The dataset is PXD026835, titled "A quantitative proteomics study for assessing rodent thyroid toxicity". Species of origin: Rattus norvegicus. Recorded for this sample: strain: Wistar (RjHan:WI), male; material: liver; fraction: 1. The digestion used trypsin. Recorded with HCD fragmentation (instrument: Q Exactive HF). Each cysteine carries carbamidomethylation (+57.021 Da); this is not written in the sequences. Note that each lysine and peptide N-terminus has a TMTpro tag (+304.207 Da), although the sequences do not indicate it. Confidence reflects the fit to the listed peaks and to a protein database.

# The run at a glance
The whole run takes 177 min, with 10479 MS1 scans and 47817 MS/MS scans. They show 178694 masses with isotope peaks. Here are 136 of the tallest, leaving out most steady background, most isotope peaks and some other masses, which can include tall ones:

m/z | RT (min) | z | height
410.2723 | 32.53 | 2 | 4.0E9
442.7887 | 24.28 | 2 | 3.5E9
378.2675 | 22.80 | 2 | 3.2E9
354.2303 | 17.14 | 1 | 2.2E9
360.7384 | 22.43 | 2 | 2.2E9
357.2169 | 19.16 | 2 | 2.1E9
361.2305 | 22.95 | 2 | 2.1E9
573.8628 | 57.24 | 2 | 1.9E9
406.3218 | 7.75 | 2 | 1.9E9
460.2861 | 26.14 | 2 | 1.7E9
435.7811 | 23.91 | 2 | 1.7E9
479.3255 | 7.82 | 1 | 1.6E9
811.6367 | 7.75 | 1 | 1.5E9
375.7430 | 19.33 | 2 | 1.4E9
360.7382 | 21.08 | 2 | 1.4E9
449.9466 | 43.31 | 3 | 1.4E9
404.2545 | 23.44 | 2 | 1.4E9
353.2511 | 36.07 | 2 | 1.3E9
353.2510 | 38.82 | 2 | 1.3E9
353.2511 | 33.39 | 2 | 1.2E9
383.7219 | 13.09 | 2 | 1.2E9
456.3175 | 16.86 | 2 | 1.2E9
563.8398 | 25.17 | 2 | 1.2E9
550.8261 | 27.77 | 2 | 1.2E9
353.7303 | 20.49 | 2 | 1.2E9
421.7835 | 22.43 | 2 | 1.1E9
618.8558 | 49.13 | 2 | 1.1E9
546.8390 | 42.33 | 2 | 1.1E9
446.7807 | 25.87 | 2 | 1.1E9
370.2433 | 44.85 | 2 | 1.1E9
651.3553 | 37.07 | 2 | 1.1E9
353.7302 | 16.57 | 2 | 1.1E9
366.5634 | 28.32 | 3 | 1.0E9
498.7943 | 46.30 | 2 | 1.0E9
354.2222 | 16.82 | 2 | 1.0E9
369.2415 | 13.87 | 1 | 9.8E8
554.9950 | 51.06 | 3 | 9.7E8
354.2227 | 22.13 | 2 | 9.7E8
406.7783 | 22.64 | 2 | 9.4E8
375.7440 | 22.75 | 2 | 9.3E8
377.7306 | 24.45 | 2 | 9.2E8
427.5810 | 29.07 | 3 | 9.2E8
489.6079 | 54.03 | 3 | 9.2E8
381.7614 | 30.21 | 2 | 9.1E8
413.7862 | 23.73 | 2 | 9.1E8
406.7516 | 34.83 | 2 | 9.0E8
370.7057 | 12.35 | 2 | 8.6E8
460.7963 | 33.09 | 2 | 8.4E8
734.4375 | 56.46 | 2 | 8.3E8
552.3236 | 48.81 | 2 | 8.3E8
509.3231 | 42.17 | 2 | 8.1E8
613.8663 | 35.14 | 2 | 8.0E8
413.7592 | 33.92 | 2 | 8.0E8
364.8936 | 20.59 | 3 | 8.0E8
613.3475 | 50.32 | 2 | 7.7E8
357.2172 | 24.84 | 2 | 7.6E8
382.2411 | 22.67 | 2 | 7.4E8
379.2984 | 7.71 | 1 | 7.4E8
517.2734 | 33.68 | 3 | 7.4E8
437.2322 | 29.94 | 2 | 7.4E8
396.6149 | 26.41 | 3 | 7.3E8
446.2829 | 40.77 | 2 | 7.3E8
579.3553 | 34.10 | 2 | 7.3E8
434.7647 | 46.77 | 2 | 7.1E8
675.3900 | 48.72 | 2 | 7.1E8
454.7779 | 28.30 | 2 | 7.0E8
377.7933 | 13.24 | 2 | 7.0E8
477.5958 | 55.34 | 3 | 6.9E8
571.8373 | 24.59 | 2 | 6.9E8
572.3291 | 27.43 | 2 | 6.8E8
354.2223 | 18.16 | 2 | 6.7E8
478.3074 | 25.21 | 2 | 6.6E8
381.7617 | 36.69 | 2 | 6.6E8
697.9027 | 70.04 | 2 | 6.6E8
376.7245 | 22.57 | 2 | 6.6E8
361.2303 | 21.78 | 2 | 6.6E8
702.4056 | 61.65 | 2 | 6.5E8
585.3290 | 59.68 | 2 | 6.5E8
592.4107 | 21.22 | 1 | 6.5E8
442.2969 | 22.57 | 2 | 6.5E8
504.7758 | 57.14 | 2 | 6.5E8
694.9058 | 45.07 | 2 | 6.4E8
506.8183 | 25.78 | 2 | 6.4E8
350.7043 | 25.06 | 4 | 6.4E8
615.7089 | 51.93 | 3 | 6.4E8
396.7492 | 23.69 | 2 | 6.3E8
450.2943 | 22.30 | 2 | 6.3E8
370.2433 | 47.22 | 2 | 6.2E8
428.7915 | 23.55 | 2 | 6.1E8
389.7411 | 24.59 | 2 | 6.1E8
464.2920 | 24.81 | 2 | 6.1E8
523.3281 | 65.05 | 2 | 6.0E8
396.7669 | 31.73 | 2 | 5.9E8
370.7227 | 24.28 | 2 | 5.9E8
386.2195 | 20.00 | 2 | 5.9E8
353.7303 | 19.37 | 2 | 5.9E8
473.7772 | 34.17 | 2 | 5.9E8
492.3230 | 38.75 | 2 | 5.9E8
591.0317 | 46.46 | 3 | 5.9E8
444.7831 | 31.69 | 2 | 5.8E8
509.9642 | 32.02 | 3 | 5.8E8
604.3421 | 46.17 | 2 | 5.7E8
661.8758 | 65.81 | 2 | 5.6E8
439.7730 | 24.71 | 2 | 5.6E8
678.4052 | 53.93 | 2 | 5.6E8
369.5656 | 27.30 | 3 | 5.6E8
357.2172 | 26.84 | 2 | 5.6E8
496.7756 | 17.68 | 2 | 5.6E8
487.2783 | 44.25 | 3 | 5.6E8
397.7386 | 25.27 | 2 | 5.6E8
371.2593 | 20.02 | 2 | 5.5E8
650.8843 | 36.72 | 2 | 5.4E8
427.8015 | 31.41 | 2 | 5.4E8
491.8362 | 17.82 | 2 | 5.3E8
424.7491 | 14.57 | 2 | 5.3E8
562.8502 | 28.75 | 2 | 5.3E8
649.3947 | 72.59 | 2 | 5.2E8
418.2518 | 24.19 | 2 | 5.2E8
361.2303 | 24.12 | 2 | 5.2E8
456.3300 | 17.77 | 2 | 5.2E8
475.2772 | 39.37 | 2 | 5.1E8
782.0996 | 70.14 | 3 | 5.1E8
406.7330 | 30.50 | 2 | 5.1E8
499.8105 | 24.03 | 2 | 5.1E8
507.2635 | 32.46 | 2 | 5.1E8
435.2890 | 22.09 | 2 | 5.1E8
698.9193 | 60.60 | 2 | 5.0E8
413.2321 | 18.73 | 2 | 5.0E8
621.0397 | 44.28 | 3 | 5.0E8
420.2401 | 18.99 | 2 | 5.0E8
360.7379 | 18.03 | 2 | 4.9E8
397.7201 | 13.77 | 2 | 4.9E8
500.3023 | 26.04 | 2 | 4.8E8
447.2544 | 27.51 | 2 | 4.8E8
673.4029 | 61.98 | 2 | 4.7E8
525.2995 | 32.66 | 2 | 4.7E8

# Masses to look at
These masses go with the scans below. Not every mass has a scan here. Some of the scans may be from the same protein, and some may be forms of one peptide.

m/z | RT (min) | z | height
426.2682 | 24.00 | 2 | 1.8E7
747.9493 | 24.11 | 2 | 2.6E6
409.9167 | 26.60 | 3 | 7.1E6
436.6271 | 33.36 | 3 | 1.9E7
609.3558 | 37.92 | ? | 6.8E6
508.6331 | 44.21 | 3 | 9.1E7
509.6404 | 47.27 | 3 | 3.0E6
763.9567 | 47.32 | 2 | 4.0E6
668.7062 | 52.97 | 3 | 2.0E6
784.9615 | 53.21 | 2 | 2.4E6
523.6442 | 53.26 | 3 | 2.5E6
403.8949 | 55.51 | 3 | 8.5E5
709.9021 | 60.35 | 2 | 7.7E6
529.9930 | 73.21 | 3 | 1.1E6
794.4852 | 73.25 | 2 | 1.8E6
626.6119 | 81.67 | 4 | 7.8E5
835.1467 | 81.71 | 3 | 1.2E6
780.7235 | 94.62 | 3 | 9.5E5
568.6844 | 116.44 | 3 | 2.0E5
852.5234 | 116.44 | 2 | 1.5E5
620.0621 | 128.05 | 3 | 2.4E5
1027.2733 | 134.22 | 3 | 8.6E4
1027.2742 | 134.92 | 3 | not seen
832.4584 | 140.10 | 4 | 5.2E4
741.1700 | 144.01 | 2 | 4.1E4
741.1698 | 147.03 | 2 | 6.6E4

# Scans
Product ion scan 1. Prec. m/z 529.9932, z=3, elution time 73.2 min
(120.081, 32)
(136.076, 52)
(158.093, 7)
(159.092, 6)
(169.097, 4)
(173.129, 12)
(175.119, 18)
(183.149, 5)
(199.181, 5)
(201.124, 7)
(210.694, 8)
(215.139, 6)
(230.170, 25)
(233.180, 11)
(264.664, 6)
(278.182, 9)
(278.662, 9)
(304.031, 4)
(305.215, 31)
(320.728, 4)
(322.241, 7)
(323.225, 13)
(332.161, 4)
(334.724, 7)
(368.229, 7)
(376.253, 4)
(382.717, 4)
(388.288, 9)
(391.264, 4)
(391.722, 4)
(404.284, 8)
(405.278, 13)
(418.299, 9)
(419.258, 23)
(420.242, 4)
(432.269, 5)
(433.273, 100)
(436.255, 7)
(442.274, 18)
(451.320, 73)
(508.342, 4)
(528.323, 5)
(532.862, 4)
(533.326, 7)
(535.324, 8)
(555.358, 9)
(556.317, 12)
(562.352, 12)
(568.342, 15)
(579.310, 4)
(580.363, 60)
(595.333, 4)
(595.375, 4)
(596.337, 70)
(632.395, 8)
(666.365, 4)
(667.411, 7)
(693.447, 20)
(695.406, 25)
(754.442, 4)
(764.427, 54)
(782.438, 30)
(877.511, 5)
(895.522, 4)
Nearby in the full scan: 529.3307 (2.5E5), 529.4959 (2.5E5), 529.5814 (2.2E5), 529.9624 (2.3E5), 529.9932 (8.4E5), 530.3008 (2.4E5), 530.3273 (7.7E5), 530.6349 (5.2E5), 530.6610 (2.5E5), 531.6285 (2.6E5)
Peptide matches:
#1 QYVSIIEK (secure)
Marked peaks: 136.076 = immonium Y, 173.129 = int(SI-CO), 201.124 = int(SI), 305.215 = tag ion, 405.278 = a1+, 433.273 = b1+, 451.320 = y1+, 562.352 = y2-H2O+, 568.342 = a2+, 579.310 = b2-NH3+, 580.363 = y2+, 596.337 = b2+, 667.411 = a3+, 693.447 = y3+, 695.406 = b3+, 754.442 = a4+, 764.427 = b4-H2O+, 782.438 = b4+, 877.511 = b5-H2O+, 895.522 = b5+

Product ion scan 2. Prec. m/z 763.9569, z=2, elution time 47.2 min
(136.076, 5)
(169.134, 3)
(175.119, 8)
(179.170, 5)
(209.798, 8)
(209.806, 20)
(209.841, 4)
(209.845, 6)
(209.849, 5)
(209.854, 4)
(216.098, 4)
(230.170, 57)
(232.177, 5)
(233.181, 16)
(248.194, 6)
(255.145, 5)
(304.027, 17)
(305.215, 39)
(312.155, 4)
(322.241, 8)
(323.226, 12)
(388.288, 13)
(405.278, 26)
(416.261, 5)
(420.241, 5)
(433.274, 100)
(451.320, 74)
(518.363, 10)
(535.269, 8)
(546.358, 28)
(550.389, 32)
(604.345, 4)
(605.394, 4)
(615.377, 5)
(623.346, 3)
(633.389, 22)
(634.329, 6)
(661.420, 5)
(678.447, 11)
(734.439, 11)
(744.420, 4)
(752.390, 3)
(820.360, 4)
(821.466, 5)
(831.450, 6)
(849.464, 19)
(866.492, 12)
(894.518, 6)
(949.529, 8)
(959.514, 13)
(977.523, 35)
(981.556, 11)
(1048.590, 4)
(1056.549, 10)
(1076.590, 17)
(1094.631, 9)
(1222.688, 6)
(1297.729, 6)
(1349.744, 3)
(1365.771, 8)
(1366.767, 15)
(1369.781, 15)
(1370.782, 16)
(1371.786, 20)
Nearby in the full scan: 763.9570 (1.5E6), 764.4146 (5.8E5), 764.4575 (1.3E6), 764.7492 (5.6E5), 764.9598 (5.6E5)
Peptide matches:
#1 QLSESQVK (secure)
Marked peaks: 216.098 = int(SQ), 305.215 = tag ion, 405.278 = a1+, 433.274 = b1+, 451.320 = y1+, 518.363 = a2+, 546.358 = b2+, 550.389 = y2+, 605.394 = a3+, 615.377 = b3-H2O+, 633.389 = b3+, 661.420 = y3-NH3+, 678.447 = y3+, 744.420 = b4-H2O+, 821.466 = a5+, 831.450 = b5-H2O+, 849.464 = b5+, 894.518 = y5+, 949.529 = a6+, 959.514 = b6-H2O+, 977.523 = b6+, 981.556 = y6+, 1048.590 = a7+, 1076.590 = b7+, 1094.631 = y7+

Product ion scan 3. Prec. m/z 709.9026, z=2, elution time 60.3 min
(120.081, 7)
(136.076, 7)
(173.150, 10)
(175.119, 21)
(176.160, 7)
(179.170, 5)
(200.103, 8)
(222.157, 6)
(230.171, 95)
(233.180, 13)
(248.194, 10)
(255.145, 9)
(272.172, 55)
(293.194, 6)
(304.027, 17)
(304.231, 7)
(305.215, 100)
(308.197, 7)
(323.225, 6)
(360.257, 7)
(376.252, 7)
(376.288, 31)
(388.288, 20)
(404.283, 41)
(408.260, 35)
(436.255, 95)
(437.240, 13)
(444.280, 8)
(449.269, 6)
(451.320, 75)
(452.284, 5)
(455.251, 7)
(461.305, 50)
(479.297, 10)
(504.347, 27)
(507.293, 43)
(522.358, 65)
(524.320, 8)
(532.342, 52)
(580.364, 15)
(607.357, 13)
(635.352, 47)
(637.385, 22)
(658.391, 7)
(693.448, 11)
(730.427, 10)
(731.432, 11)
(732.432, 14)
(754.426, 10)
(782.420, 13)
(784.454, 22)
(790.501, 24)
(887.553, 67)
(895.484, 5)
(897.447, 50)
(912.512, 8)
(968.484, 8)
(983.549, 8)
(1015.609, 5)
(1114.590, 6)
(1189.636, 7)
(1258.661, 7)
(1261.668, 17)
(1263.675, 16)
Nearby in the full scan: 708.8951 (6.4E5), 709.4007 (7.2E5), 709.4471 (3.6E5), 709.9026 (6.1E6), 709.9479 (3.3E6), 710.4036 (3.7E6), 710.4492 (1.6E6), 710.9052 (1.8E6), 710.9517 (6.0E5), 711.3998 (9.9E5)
Peptide matches:
#1 MAQFDAK (secure)
Marked peaks: 120.081 = immonium F, 305.215 = tag ion, 408.260 = a1+, 436.255 = b1+, 451.320 = y1+, 479.297 = a2+, 504.347 = y2-H2O+, 507.293 = b2+, 522.358 = y2+, 607.357 = a3+, 635.352 = b3+, 637.385 = y3+, 754.426 = a4+, 782.420 = b4+, 784.454 = y4+, 895.484 = y5-NH3+, 897.447 = b5+, 912.512 = y5+, 968.484 = b6+, 983.549 = y6+
Looks chimeric with: VGAPPLEK [z=2] - 461.305 = b2+, 532.342 = b3+, 580.364 = y2+, 693.448 = y3+, 790.501 = y4+, 887.553 = y5+, 1015.609 = y7+

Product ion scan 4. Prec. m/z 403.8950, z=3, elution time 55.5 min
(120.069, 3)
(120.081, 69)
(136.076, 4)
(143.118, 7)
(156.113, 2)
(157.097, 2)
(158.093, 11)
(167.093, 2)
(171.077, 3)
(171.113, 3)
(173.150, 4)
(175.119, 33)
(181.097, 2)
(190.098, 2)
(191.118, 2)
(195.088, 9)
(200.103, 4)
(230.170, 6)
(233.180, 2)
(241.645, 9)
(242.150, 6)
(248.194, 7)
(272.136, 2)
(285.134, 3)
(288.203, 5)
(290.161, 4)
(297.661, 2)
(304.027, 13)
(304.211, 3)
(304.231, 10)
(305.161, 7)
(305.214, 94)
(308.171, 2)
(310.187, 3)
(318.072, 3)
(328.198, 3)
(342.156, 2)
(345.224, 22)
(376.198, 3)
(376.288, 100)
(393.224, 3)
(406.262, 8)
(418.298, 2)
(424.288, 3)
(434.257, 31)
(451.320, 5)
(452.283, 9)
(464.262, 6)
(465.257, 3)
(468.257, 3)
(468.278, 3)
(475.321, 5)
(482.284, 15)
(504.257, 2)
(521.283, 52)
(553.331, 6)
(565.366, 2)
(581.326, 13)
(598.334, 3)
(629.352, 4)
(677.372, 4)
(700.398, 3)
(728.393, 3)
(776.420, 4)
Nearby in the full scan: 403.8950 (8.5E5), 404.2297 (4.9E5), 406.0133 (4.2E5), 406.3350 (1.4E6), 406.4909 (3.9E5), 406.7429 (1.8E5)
Peptide matches:
#1 EFFHGLR (secure)
Marked peaks: 120.081 = immonium F, 158.093 = y1-NH3+, 175.119 = y1+, 241.645 = y4++, 288.203 = y2+, 305.214 = tag ion, 308.171 = int(HGL), 328.198 = y3-NH3+, 342.156 = int(FHG), 345.224 = y3+, 406.262 = a1+, 434.257 = b1+, 465.257 = y4-NH3+, 482.284 = y4+, 553.331 = a2+, 581.326 = b2+, 629.352 = y5+, 700.398 = a3+, 728.393 = b3+, 776.420 = y6+

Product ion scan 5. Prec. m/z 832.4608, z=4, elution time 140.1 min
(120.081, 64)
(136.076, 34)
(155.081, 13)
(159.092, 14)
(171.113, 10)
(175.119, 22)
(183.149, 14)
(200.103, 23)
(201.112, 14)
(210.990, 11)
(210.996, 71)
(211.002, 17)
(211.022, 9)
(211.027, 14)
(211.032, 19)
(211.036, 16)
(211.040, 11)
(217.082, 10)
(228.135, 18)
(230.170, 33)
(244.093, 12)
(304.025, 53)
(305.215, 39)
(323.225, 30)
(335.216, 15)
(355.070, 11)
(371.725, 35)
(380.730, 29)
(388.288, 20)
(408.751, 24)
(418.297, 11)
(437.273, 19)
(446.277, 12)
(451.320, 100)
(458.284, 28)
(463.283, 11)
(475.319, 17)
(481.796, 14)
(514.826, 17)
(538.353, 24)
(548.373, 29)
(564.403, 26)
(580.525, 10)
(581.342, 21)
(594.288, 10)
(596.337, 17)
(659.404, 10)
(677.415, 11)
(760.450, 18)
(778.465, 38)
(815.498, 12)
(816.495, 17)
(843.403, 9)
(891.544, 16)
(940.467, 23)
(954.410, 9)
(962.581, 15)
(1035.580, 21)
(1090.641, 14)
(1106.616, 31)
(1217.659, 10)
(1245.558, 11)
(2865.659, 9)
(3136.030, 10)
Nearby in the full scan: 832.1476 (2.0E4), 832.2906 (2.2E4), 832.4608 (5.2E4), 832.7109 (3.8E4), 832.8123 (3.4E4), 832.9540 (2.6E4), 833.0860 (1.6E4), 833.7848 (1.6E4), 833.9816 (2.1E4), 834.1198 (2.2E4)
Peptide matches:
#1 VAPPFVLFYLIYTWGNQEFAQSK (uncertain)
Marked peaks: 120.081 = immonium F, 136.076 = immonium Y, 159.092 = immonium W, 305.215 = tag ion, 451.320 = y1+, 475.319 = b2+, 538.353 = y2+, 816.495 = b5+

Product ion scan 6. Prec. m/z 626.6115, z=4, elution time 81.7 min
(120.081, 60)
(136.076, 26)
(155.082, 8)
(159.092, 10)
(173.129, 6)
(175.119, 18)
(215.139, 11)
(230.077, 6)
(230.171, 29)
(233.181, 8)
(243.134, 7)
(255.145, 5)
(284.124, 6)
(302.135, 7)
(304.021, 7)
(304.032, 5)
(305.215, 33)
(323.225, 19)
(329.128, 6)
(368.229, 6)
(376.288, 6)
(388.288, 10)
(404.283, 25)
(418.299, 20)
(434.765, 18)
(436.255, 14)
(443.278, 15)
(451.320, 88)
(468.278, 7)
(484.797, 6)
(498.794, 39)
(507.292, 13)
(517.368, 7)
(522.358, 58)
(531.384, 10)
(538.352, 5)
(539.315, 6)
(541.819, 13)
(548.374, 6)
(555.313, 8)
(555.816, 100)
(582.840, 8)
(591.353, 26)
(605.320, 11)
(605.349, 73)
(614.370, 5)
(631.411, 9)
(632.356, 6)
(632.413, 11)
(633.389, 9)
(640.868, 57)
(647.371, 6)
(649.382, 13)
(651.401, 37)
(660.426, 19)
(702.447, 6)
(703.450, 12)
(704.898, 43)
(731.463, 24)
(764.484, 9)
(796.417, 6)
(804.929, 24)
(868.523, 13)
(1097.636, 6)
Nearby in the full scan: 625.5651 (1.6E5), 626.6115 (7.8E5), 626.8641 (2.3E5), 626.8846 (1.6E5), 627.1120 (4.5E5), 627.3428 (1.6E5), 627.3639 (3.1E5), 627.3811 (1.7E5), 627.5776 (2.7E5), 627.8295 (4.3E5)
Peptide matches:
#1 ILEAHQNVAQMSLIEAK (secure)
Marked peaks: 215.139 = int(LE-CO), 243.134 = int(LE), 305.215 = tag ion, 418.299 = b1+, 434.765 = b5++, 451.320 = y1+, 498.794 = b6++, 522.358 = y2+, 531.384 = b2+, 539.315 = y7-H2O++, 555.816 = b7++, 605.349 = b8++, 632.356 = b9-NH3++, 633.389 = y3-H2O+, 640.868 = b9++, 651.401 = y3+, 660.426 = b3+, 704.898 = b10++, 731.463 = b4+, 764.484 = y4+, 804.929 = b12-H2O++, 868.523 = b5+

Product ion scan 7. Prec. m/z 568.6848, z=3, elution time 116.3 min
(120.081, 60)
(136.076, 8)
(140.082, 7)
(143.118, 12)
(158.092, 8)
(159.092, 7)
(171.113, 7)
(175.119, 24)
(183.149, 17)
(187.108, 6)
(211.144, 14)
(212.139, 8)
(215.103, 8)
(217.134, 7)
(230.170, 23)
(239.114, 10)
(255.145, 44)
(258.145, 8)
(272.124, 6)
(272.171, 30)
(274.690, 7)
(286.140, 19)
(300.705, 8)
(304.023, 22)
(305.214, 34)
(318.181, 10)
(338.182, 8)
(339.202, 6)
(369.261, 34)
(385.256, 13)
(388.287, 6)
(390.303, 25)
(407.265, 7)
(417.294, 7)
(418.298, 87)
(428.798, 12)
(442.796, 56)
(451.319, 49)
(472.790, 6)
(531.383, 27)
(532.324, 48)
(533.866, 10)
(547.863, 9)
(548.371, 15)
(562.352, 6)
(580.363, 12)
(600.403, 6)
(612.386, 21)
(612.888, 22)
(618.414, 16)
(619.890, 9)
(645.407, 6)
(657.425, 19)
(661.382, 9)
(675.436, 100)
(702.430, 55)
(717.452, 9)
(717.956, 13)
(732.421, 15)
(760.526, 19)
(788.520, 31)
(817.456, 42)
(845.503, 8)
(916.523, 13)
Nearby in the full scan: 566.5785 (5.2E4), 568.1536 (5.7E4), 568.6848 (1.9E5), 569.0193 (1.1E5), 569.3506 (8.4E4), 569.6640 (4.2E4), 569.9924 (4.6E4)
Peptide matches:
#1 IISGIVDGIFLPR (secure)
Marked peaks: 120.081 = immonium F, 143.118 = int(GI-CO), 158.092 = y1-NH3+, 171.113 = int(GI), 175.119 = y1+, 183.149 = int(LP-CO), 187.108 = int(VD-CO), 211.144 = int(LP), 215.103 = int(VD), 255.145 = y2-NH3+, 258.145 = int(ISG), 272.124 = int(VDG), 272.171 = y2+, 286.140 = int(DGI), 305.214 = tag ion, 318.181 = int(GIF), 385.256 = y3+, 390.303 = a1+, 418.298 = b1+, 531.383 = b2+, 532.324 = y4+, 600.403 = b3-H2O+, 618.414 = b3+, 645.407 = y5+, 657.425 = b4-H2O+, 675.436 = b4+, 702.430 = y6+, 760.526 = a5+, 788.520 = b5+, 817.456 = y7+, 916.523 = y8+

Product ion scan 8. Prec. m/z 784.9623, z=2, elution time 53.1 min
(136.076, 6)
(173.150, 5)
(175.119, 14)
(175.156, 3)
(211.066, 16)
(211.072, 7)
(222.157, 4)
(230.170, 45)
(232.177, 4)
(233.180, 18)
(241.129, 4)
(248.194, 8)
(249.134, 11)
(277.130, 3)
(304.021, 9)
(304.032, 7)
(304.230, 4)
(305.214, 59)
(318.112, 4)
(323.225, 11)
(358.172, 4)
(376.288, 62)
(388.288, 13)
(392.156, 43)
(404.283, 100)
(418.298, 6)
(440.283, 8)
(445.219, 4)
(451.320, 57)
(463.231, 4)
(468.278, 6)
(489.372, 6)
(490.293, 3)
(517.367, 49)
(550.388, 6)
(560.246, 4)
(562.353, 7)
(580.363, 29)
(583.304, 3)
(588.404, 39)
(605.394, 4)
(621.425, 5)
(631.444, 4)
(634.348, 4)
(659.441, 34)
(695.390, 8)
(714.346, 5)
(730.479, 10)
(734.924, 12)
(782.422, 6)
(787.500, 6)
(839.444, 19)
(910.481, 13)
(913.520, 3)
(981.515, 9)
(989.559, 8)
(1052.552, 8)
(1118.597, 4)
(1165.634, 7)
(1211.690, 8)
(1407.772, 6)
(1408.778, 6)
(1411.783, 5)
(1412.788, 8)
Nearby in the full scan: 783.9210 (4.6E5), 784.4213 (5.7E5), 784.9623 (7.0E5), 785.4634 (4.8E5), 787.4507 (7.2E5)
Peptide matches:
#1 VIAAAGSDEK (secure)
Marked peaks: 305.214 = tag ion, 376.288 = a1+, 404.283 = b1+, 451.320 = y1+, 489.372 = a2+, 517.367 = b2+, 562.353 = y2-H2O+, 580.363 = y2+, 588.404 = b3+, 631.444 = a4+, 659.441 = b4+, 695.390 = y3+, 730.479 = b5+, 782.422 = y4+, 787.500 = b6+, 839.444 = y5+, 910.481 = y6+, 981.515 = y7+, 989.559 = b8+, 1052.552 = y8+, 1118.597 = b9+, 1165.634 = y9+

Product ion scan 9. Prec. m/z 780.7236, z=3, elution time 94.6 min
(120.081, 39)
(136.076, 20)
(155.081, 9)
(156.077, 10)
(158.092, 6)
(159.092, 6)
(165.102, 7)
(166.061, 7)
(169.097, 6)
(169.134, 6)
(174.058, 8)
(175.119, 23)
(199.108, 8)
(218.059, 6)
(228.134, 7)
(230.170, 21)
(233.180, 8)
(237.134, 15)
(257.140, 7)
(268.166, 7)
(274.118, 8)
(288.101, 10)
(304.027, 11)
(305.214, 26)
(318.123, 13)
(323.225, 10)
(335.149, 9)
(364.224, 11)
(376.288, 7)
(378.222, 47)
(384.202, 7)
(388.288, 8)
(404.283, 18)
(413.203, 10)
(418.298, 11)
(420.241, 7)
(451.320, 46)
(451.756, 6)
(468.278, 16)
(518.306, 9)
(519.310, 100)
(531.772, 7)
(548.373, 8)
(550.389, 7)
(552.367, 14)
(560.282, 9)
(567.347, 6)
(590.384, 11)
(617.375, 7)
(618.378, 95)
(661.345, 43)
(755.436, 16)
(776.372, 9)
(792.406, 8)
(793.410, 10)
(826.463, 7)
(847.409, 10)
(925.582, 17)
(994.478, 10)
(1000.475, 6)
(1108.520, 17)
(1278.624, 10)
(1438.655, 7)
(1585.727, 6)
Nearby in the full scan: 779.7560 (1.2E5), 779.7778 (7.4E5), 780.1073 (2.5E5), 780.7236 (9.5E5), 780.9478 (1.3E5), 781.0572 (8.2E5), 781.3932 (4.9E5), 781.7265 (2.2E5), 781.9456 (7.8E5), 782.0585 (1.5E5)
Peptide matches:
#1 VDVHFCGINFADNLVCR (secure)
Marked peaks: 120.081 = immonium F, 158.092 = y1-NH3+, 175.119 = y1+, 218.059 = int(CG), 228.134 = int(IN), 237.134 = int(VH), 305.214 = tag ion, 318.123 = y2-NH3+, 335.149 = y2+, 376.288 = a1+, 378.222 = b4++, 384.202 = int(VHF), 404.283 = b1+, 451.756 = b5++, 519.310 = b2+, 531.772 = b6++, 560.282 = b7++, 590.384 = a3+, 618.378 = b3+, 661.345 = y5+, 755.436 = b4+, 776.372 = y6+, 847.409 = y7+, 994.478 = y8+, 1108.520 = y9+, 1278.624 = y11+, 1438.655 = y12+, 1585.727 = y13+

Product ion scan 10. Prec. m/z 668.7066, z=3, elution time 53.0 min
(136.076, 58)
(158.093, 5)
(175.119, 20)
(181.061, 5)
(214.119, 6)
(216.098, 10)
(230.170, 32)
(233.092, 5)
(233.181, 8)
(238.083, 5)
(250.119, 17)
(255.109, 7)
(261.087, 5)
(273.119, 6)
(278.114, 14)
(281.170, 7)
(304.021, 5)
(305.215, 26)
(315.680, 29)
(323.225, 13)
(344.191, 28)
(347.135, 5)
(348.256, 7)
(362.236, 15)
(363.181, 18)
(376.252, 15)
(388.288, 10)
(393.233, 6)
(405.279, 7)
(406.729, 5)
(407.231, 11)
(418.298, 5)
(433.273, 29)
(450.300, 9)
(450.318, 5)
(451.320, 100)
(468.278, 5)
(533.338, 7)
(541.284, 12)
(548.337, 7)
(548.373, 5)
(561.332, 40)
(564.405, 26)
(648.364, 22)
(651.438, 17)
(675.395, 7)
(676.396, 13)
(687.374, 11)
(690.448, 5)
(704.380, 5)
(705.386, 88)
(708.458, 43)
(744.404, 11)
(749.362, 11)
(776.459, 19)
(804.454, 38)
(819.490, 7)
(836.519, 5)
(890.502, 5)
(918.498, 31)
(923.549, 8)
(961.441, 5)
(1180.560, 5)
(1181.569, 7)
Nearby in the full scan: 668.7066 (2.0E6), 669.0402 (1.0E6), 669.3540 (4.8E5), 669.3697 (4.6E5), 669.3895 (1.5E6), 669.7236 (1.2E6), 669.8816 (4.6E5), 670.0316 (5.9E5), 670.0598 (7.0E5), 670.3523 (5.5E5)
Peptide matches:
#1 GAQSGVNYSQGSLK (secure)
Marked peaks: 136.076 = immonium Y, 214.119 = int(VN), 216.098 = int(QS), 250.119 = int(NY-CO), 255.109 = int(QSG-H2O), 273.119 = int(QSG), 278.114 = int(NY), 305.215 = tag ion, 362.236 = b1+, 405.279 = a2+, 433.273 = b2+, 451.320 = y1+, 533.338 = a3+, 561.332 = b3+, 564.405 = y2+, 648.364 = b4+, 651.438 = y3+, 687.374 = b5-H2O+, 690.448 = y4-H2O+, 705.386 = b5+, 708.458 = y4+, 776.459 = a6+, 804.454 = b6+, 819.490 = y5-NH3+, 836.519 = y5+, 890.502 = a7+, 918.498 = b7+, 923.549 = y6+

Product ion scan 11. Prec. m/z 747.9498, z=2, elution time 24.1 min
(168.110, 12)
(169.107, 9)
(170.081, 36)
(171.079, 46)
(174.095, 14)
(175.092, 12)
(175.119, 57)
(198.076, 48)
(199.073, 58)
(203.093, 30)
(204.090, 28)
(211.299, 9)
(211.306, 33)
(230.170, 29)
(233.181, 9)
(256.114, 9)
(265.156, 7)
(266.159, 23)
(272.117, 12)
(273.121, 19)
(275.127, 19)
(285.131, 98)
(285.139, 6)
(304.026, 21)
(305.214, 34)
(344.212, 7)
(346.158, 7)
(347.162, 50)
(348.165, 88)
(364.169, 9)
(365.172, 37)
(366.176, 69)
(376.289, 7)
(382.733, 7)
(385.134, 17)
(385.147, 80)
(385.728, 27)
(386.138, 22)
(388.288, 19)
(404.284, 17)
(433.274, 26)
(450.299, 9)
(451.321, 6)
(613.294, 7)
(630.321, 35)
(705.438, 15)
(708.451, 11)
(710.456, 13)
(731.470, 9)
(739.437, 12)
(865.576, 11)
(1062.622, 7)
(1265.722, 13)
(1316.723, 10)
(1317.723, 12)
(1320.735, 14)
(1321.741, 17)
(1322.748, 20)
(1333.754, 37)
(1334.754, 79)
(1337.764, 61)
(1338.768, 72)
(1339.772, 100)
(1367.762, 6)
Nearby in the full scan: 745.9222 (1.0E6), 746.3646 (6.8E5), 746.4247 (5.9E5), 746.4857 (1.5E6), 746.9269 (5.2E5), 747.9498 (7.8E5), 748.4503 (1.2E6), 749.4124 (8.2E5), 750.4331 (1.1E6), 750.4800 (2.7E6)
Peptide matches:
#1 QKPQTER (probable)
Marked peaks: 175.119 = y1+, 305.214 = tag ion, 433.274 = b1+, 613.294 = y5-NH3+, 630.321 = y5+, 739.437 = prec-NH3++, 865.576 = b2+, 1062.622 = y6+

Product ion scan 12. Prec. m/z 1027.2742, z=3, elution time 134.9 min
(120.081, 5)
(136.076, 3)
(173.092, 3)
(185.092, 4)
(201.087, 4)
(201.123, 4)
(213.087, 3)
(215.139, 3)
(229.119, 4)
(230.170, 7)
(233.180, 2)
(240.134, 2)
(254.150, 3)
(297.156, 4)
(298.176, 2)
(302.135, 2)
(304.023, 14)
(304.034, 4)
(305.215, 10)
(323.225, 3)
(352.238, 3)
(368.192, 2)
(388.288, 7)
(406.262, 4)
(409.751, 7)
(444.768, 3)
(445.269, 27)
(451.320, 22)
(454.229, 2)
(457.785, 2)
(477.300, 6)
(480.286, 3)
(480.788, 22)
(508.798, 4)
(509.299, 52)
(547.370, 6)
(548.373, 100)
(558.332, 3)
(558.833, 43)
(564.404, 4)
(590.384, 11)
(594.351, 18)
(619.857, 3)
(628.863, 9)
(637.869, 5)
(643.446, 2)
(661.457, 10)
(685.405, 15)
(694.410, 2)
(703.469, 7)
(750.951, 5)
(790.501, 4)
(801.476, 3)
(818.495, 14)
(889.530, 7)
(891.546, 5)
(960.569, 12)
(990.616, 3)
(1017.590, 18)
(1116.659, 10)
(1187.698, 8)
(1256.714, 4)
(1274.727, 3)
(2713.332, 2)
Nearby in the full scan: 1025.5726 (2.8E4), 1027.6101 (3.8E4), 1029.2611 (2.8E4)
Peptide matches:
#1 QTITAQNAAVQAVKAHSSTLK (outside chance)
#2 QEVNGTLPLIKFNGAQVNPK (outside chance)
Marked peaks, assuming the first: 305.215 = tag ion, 451.320 = y1+, 480.286 = y6-NH3++, 547.370 = y2-NH3+, 564.404 = y2+, 801.476 = b5-H2O+, 889.530 = y11++

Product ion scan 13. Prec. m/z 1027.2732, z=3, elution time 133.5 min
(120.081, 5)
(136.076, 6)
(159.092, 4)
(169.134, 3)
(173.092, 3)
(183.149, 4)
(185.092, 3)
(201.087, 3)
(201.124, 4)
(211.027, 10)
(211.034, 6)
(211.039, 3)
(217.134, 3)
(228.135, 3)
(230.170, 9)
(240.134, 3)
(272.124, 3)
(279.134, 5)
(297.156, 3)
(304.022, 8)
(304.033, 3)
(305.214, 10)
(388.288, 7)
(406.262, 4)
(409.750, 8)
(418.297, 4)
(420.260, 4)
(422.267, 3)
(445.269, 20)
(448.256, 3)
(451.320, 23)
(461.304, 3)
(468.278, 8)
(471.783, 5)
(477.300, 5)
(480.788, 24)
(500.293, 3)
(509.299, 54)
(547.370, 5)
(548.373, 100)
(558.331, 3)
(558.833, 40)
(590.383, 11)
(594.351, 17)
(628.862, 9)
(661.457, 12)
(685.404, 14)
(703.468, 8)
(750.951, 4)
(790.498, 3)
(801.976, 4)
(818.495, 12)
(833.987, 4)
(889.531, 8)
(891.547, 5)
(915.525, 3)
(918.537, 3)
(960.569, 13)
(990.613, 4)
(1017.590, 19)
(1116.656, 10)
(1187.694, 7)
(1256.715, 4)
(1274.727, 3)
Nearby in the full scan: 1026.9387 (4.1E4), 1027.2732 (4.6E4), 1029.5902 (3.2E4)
Peptide matches:
#1 QEVNGTLPLIKFNGAQVNPK (outside chance)
#2 QTITAQNAAVQAVKAHSSTLK (outside chance)
Marked peaks, assuming the first: 120.081 = immonium F, 445.269 = y5++, 451.320 = y1+, 480.788 = y6++, 509.299 = y7++, 889.531 = y5+, 960.569 = y6+, 1017.590 = y7+

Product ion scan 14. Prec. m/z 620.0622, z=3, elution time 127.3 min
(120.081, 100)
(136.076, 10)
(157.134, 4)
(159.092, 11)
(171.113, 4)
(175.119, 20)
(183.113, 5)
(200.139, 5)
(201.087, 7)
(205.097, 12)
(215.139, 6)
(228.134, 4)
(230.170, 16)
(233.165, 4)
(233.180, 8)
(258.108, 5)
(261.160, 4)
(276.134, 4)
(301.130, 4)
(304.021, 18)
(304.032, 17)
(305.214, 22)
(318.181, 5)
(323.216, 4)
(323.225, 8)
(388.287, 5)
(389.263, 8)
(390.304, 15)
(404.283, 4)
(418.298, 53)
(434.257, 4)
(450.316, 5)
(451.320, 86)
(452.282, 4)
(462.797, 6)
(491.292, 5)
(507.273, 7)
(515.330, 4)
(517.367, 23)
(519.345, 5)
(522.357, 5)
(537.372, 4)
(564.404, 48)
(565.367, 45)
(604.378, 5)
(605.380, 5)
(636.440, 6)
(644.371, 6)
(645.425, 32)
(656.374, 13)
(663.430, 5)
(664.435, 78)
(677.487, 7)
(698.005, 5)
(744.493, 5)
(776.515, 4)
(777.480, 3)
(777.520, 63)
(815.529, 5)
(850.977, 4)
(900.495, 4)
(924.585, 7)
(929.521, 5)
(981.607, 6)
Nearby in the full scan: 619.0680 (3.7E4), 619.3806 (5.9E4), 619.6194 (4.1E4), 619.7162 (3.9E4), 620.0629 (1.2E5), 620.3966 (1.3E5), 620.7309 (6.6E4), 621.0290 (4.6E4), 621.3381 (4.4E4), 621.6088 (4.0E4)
Peptide matches:
#1 LFVLFGAEILK (secure)
Marked peaks: 120.081 = immonium F, 201.087 = int(AE), 205.097 = int(FG), 233.165 = int(LF-CO), 258.108 = int(GAE), 261.160 = int(LF), 276.134 = int(FGA), 305.214 = tag ion, 318.181 = int(LFG), 390.304 = a1+, 418.298 = b1+, 451.320 = y1+, 537.372 = a2+, 564.404 = y2+, 565.367 = b2+, 636.440 = a3+, 664.435 = b3+, 677.487 = y3+, 777.520 = b4+, 924.585 = b5+, 981.607 = b6+

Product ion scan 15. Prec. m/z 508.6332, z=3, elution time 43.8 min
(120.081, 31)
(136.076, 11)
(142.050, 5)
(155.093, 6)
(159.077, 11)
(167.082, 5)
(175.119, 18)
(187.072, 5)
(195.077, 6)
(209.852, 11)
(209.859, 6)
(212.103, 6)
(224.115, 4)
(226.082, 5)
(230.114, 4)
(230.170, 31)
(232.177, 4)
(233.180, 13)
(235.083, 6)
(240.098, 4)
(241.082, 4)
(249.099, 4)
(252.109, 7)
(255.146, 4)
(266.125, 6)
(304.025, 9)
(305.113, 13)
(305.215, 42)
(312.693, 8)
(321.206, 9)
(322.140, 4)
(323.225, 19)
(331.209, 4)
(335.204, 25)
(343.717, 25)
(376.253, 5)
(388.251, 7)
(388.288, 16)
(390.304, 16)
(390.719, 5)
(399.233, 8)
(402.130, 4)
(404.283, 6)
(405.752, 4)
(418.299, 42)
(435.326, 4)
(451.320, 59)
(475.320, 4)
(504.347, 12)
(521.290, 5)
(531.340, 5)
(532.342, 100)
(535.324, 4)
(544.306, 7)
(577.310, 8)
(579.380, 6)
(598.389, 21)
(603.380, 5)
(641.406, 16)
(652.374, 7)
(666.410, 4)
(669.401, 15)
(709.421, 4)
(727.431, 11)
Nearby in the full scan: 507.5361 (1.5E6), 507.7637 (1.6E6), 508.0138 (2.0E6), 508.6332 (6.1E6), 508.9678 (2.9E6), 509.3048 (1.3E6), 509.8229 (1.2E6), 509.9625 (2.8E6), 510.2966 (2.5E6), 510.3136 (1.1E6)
Peptide matches:
#1 LNHQEFK (secure)
Marked peaks: 120.081 = immonium F, 224.115 = int(NH-CO), 252.109 = int(NH), 266.125 = int(HQ), 305.215 = tag ion, 335.204 = b3++, 390.304 = a1+, 390.719 = b4-NH3++, 399.233 = b4++, 418.299 = b1+, 451.320 = y1+, 504.347 = a2+, 532.342 = b2+, 598.389 = y2+, 641.406 = a3+, 652.374 = b3-NH3+, 669.401 = b3+, 709.421 = y3-H2O+, 727.431 = y3+

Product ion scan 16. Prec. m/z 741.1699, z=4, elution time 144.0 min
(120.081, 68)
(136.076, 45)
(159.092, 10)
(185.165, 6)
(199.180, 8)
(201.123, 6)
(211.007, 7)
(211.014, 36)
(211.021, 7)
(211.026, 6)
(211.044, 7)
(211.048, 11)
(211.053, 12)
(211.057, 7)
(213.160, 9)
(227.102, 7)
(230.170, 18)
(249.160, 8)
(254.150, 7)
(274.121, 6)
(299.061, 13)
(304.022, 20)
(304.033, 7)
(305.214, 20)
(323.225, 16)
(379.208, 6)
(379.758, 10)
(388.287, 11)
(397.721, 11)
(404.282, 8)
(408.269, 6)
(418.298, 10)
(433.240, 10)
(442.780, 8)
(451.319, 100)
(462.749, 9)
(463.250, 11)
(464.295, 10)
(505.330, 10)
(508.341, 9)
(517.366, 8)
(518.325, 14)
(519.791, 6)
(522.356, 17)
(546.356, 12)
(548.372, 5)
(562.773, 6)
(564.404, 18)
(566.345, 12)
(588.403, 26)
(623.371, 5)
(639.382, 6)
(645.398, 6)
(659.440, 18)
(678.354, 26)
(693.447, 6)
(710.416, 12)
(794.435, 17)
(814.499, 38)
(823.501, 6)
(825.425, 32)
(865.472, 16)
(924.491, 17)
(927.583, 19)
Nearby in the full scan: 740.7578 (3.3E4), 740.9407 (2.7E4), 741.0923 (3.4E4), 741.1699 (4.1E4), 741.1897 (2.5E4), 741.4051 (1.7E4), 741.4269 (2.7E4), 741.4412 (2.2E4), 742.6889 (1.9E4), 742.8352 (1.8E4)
Peptide matches:
#1 NVFEALSELIILTASHCLHGK selected as M+1 (probable)
Marked peaks: 120.081 = immonium F, 305.214 = tag ion, 451.319 = y1+, 508.341 = y2+, 518.325 = b2+, 645.398 = y3+, 794.435 = b4+, 865.472 = b5+

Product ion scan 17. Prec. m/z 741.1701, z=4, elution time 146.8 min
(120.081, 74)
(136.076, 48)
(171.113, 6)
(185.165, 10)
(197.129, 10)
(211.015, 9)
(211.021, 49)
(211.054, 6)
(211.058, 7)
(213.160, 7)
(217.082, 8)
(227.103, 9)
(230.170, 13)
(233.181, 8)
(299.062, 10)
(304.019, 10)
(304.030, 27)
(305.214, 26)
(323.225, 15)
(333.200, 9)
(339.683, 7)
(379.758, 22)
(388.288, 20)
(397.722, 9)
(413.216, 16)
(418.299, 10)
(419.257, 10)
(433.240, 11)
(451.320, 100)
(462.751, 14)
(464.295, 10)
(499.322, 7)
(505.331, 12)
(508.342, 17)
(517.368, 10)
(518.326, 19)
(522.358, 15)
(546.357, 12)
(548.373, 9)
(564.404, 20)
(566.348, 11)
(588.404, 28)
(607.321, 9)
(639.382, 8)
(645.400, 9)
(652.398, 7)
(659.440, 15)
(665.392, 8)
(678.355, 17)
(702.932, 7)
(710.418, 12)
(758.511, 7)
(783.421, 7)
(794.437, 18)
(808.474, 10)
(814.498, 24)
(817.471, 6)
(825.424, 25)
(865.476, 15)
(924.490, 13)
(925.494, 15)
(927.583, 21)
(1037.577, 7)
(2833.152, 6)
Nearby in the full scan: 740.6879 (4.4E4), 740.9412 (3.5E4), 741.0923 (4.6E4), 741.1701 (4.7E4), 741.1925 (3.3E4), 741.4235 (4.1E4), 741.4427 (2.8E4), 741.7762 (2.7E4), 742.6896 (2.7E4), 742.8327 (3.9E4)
Peptide matches:
#1 NVFEALSELIILTASHCLHGK selected as M+1 (probable)
Marked peaks: 120.081 = immonium F, 305.214 = tag ion, 419.257 = b1+, 451.320 = y1+, 508.342 = y2+, 518.326 = b2+, 607.321 = y8++, 645.400 = y3+, 665.392 = b3+, 794.437 = b4+, 865.476 = b5+

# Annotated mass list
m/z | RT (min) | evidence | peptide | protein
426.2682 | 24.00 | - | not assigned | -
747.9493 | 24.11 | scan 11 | QKPQTER | Eef1g
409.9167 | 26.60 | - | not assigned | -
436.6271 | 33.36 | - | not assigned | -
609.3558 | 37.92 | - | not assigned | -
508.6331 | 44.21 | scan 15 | LNHQEFK | Sptan1
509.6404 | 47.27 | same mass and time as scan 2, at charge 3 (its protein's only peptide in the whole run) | QLSESQVK | Ppp2ca (rests on one peptide)
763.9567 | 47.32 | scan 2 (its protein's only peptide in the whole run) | QLSESQVK | Ppp2ca (rests on one peptide)
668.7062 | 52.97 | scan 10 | GAQSGVNYSQGSLK | Quinone oxidoreductase-like protein 2 (B0BNC9)
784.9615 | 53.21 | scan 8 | VIAAAGSDEK | Quinone oxidoreductase-like protein 2 (B0BNC9)
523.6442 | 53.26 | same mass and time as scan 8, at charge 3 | VIAAAGSDEK | Quinone oxidoreductase-like protein 2 (B0BNC9)
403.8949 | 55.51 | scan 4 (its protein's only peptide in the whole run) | EFFHGLR | Rbm12 (rests on one peptide)
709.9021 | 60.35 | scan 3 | MAQFDAK | Eef1g
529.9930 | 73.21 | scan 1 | QYVSIIEK | Cyp51a1
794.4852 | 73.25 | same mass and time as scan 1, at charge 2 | QYVSIIEK | Cyp51a1
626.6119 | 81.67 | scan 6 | ILEAHQNVAQMSLIEAK | Fermt2
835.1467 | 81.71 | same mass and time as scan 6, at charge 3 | ILEAHQNVAQMSLIEAK | Fermt2
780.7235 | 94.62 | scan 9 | VDVHFCGINFADNLVCR | Quinone oxidoreductase-like protein 2 (B0BNC9)
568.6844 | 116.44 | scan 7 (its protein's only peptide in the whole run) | IISGIVDGIFLPR | Carboxylic ester hydrolase (A6IYL6) (rests on one peptide)
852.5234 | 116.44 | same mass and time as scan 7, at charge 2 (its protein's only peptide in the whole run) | IISGIVDGIFLPR | Carboxylic ester hydrolase (A6IYL6) (rests on one peptide)
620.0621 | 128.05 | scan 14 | LFVLFGAEILK | Taldo1
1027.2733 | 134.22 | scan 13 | QEVNGTLPLIKFNGAQVNPK (only a guess) | Sacs, if the peptide is right
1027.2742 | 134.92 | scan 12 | QTITAQNAAVQAVKAHSSTLK (only a guess) | -
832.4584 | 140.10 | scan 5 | VAPPFVLFYLIYTWGNQEFAQSK (uncertain) | Uqcrq, if the peptide is right
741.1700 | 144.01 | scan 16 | NVFEALSELIILTASHCLHGK selected as M+1 | Cyp51a1
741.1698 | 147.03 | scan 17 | NVFEALSELIILTASHCLHGK selected as M+1 | Cyp51a1

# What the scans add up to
- Scans 1, 16 and 17: 2 peptides of Lanosterol 14-alpha demethylase (Cyp51a1, Q64654). These scans cover residues 170-177 and 193-213 of its 503 residues.
- Scans 3 and 11: 2 peptides of Elongation factor 1-gamma (Eef1g, Q68FR6). These scans cover residues 213-219 and 242-248 of its 437 residues.
- Scans 8, 9 and 10: 3 peptides of Quinone oxidoreductase-like protein 2 (B0BNC9). These scans cover residues 56-72, 192-201 and 209-222 of its 350 residues.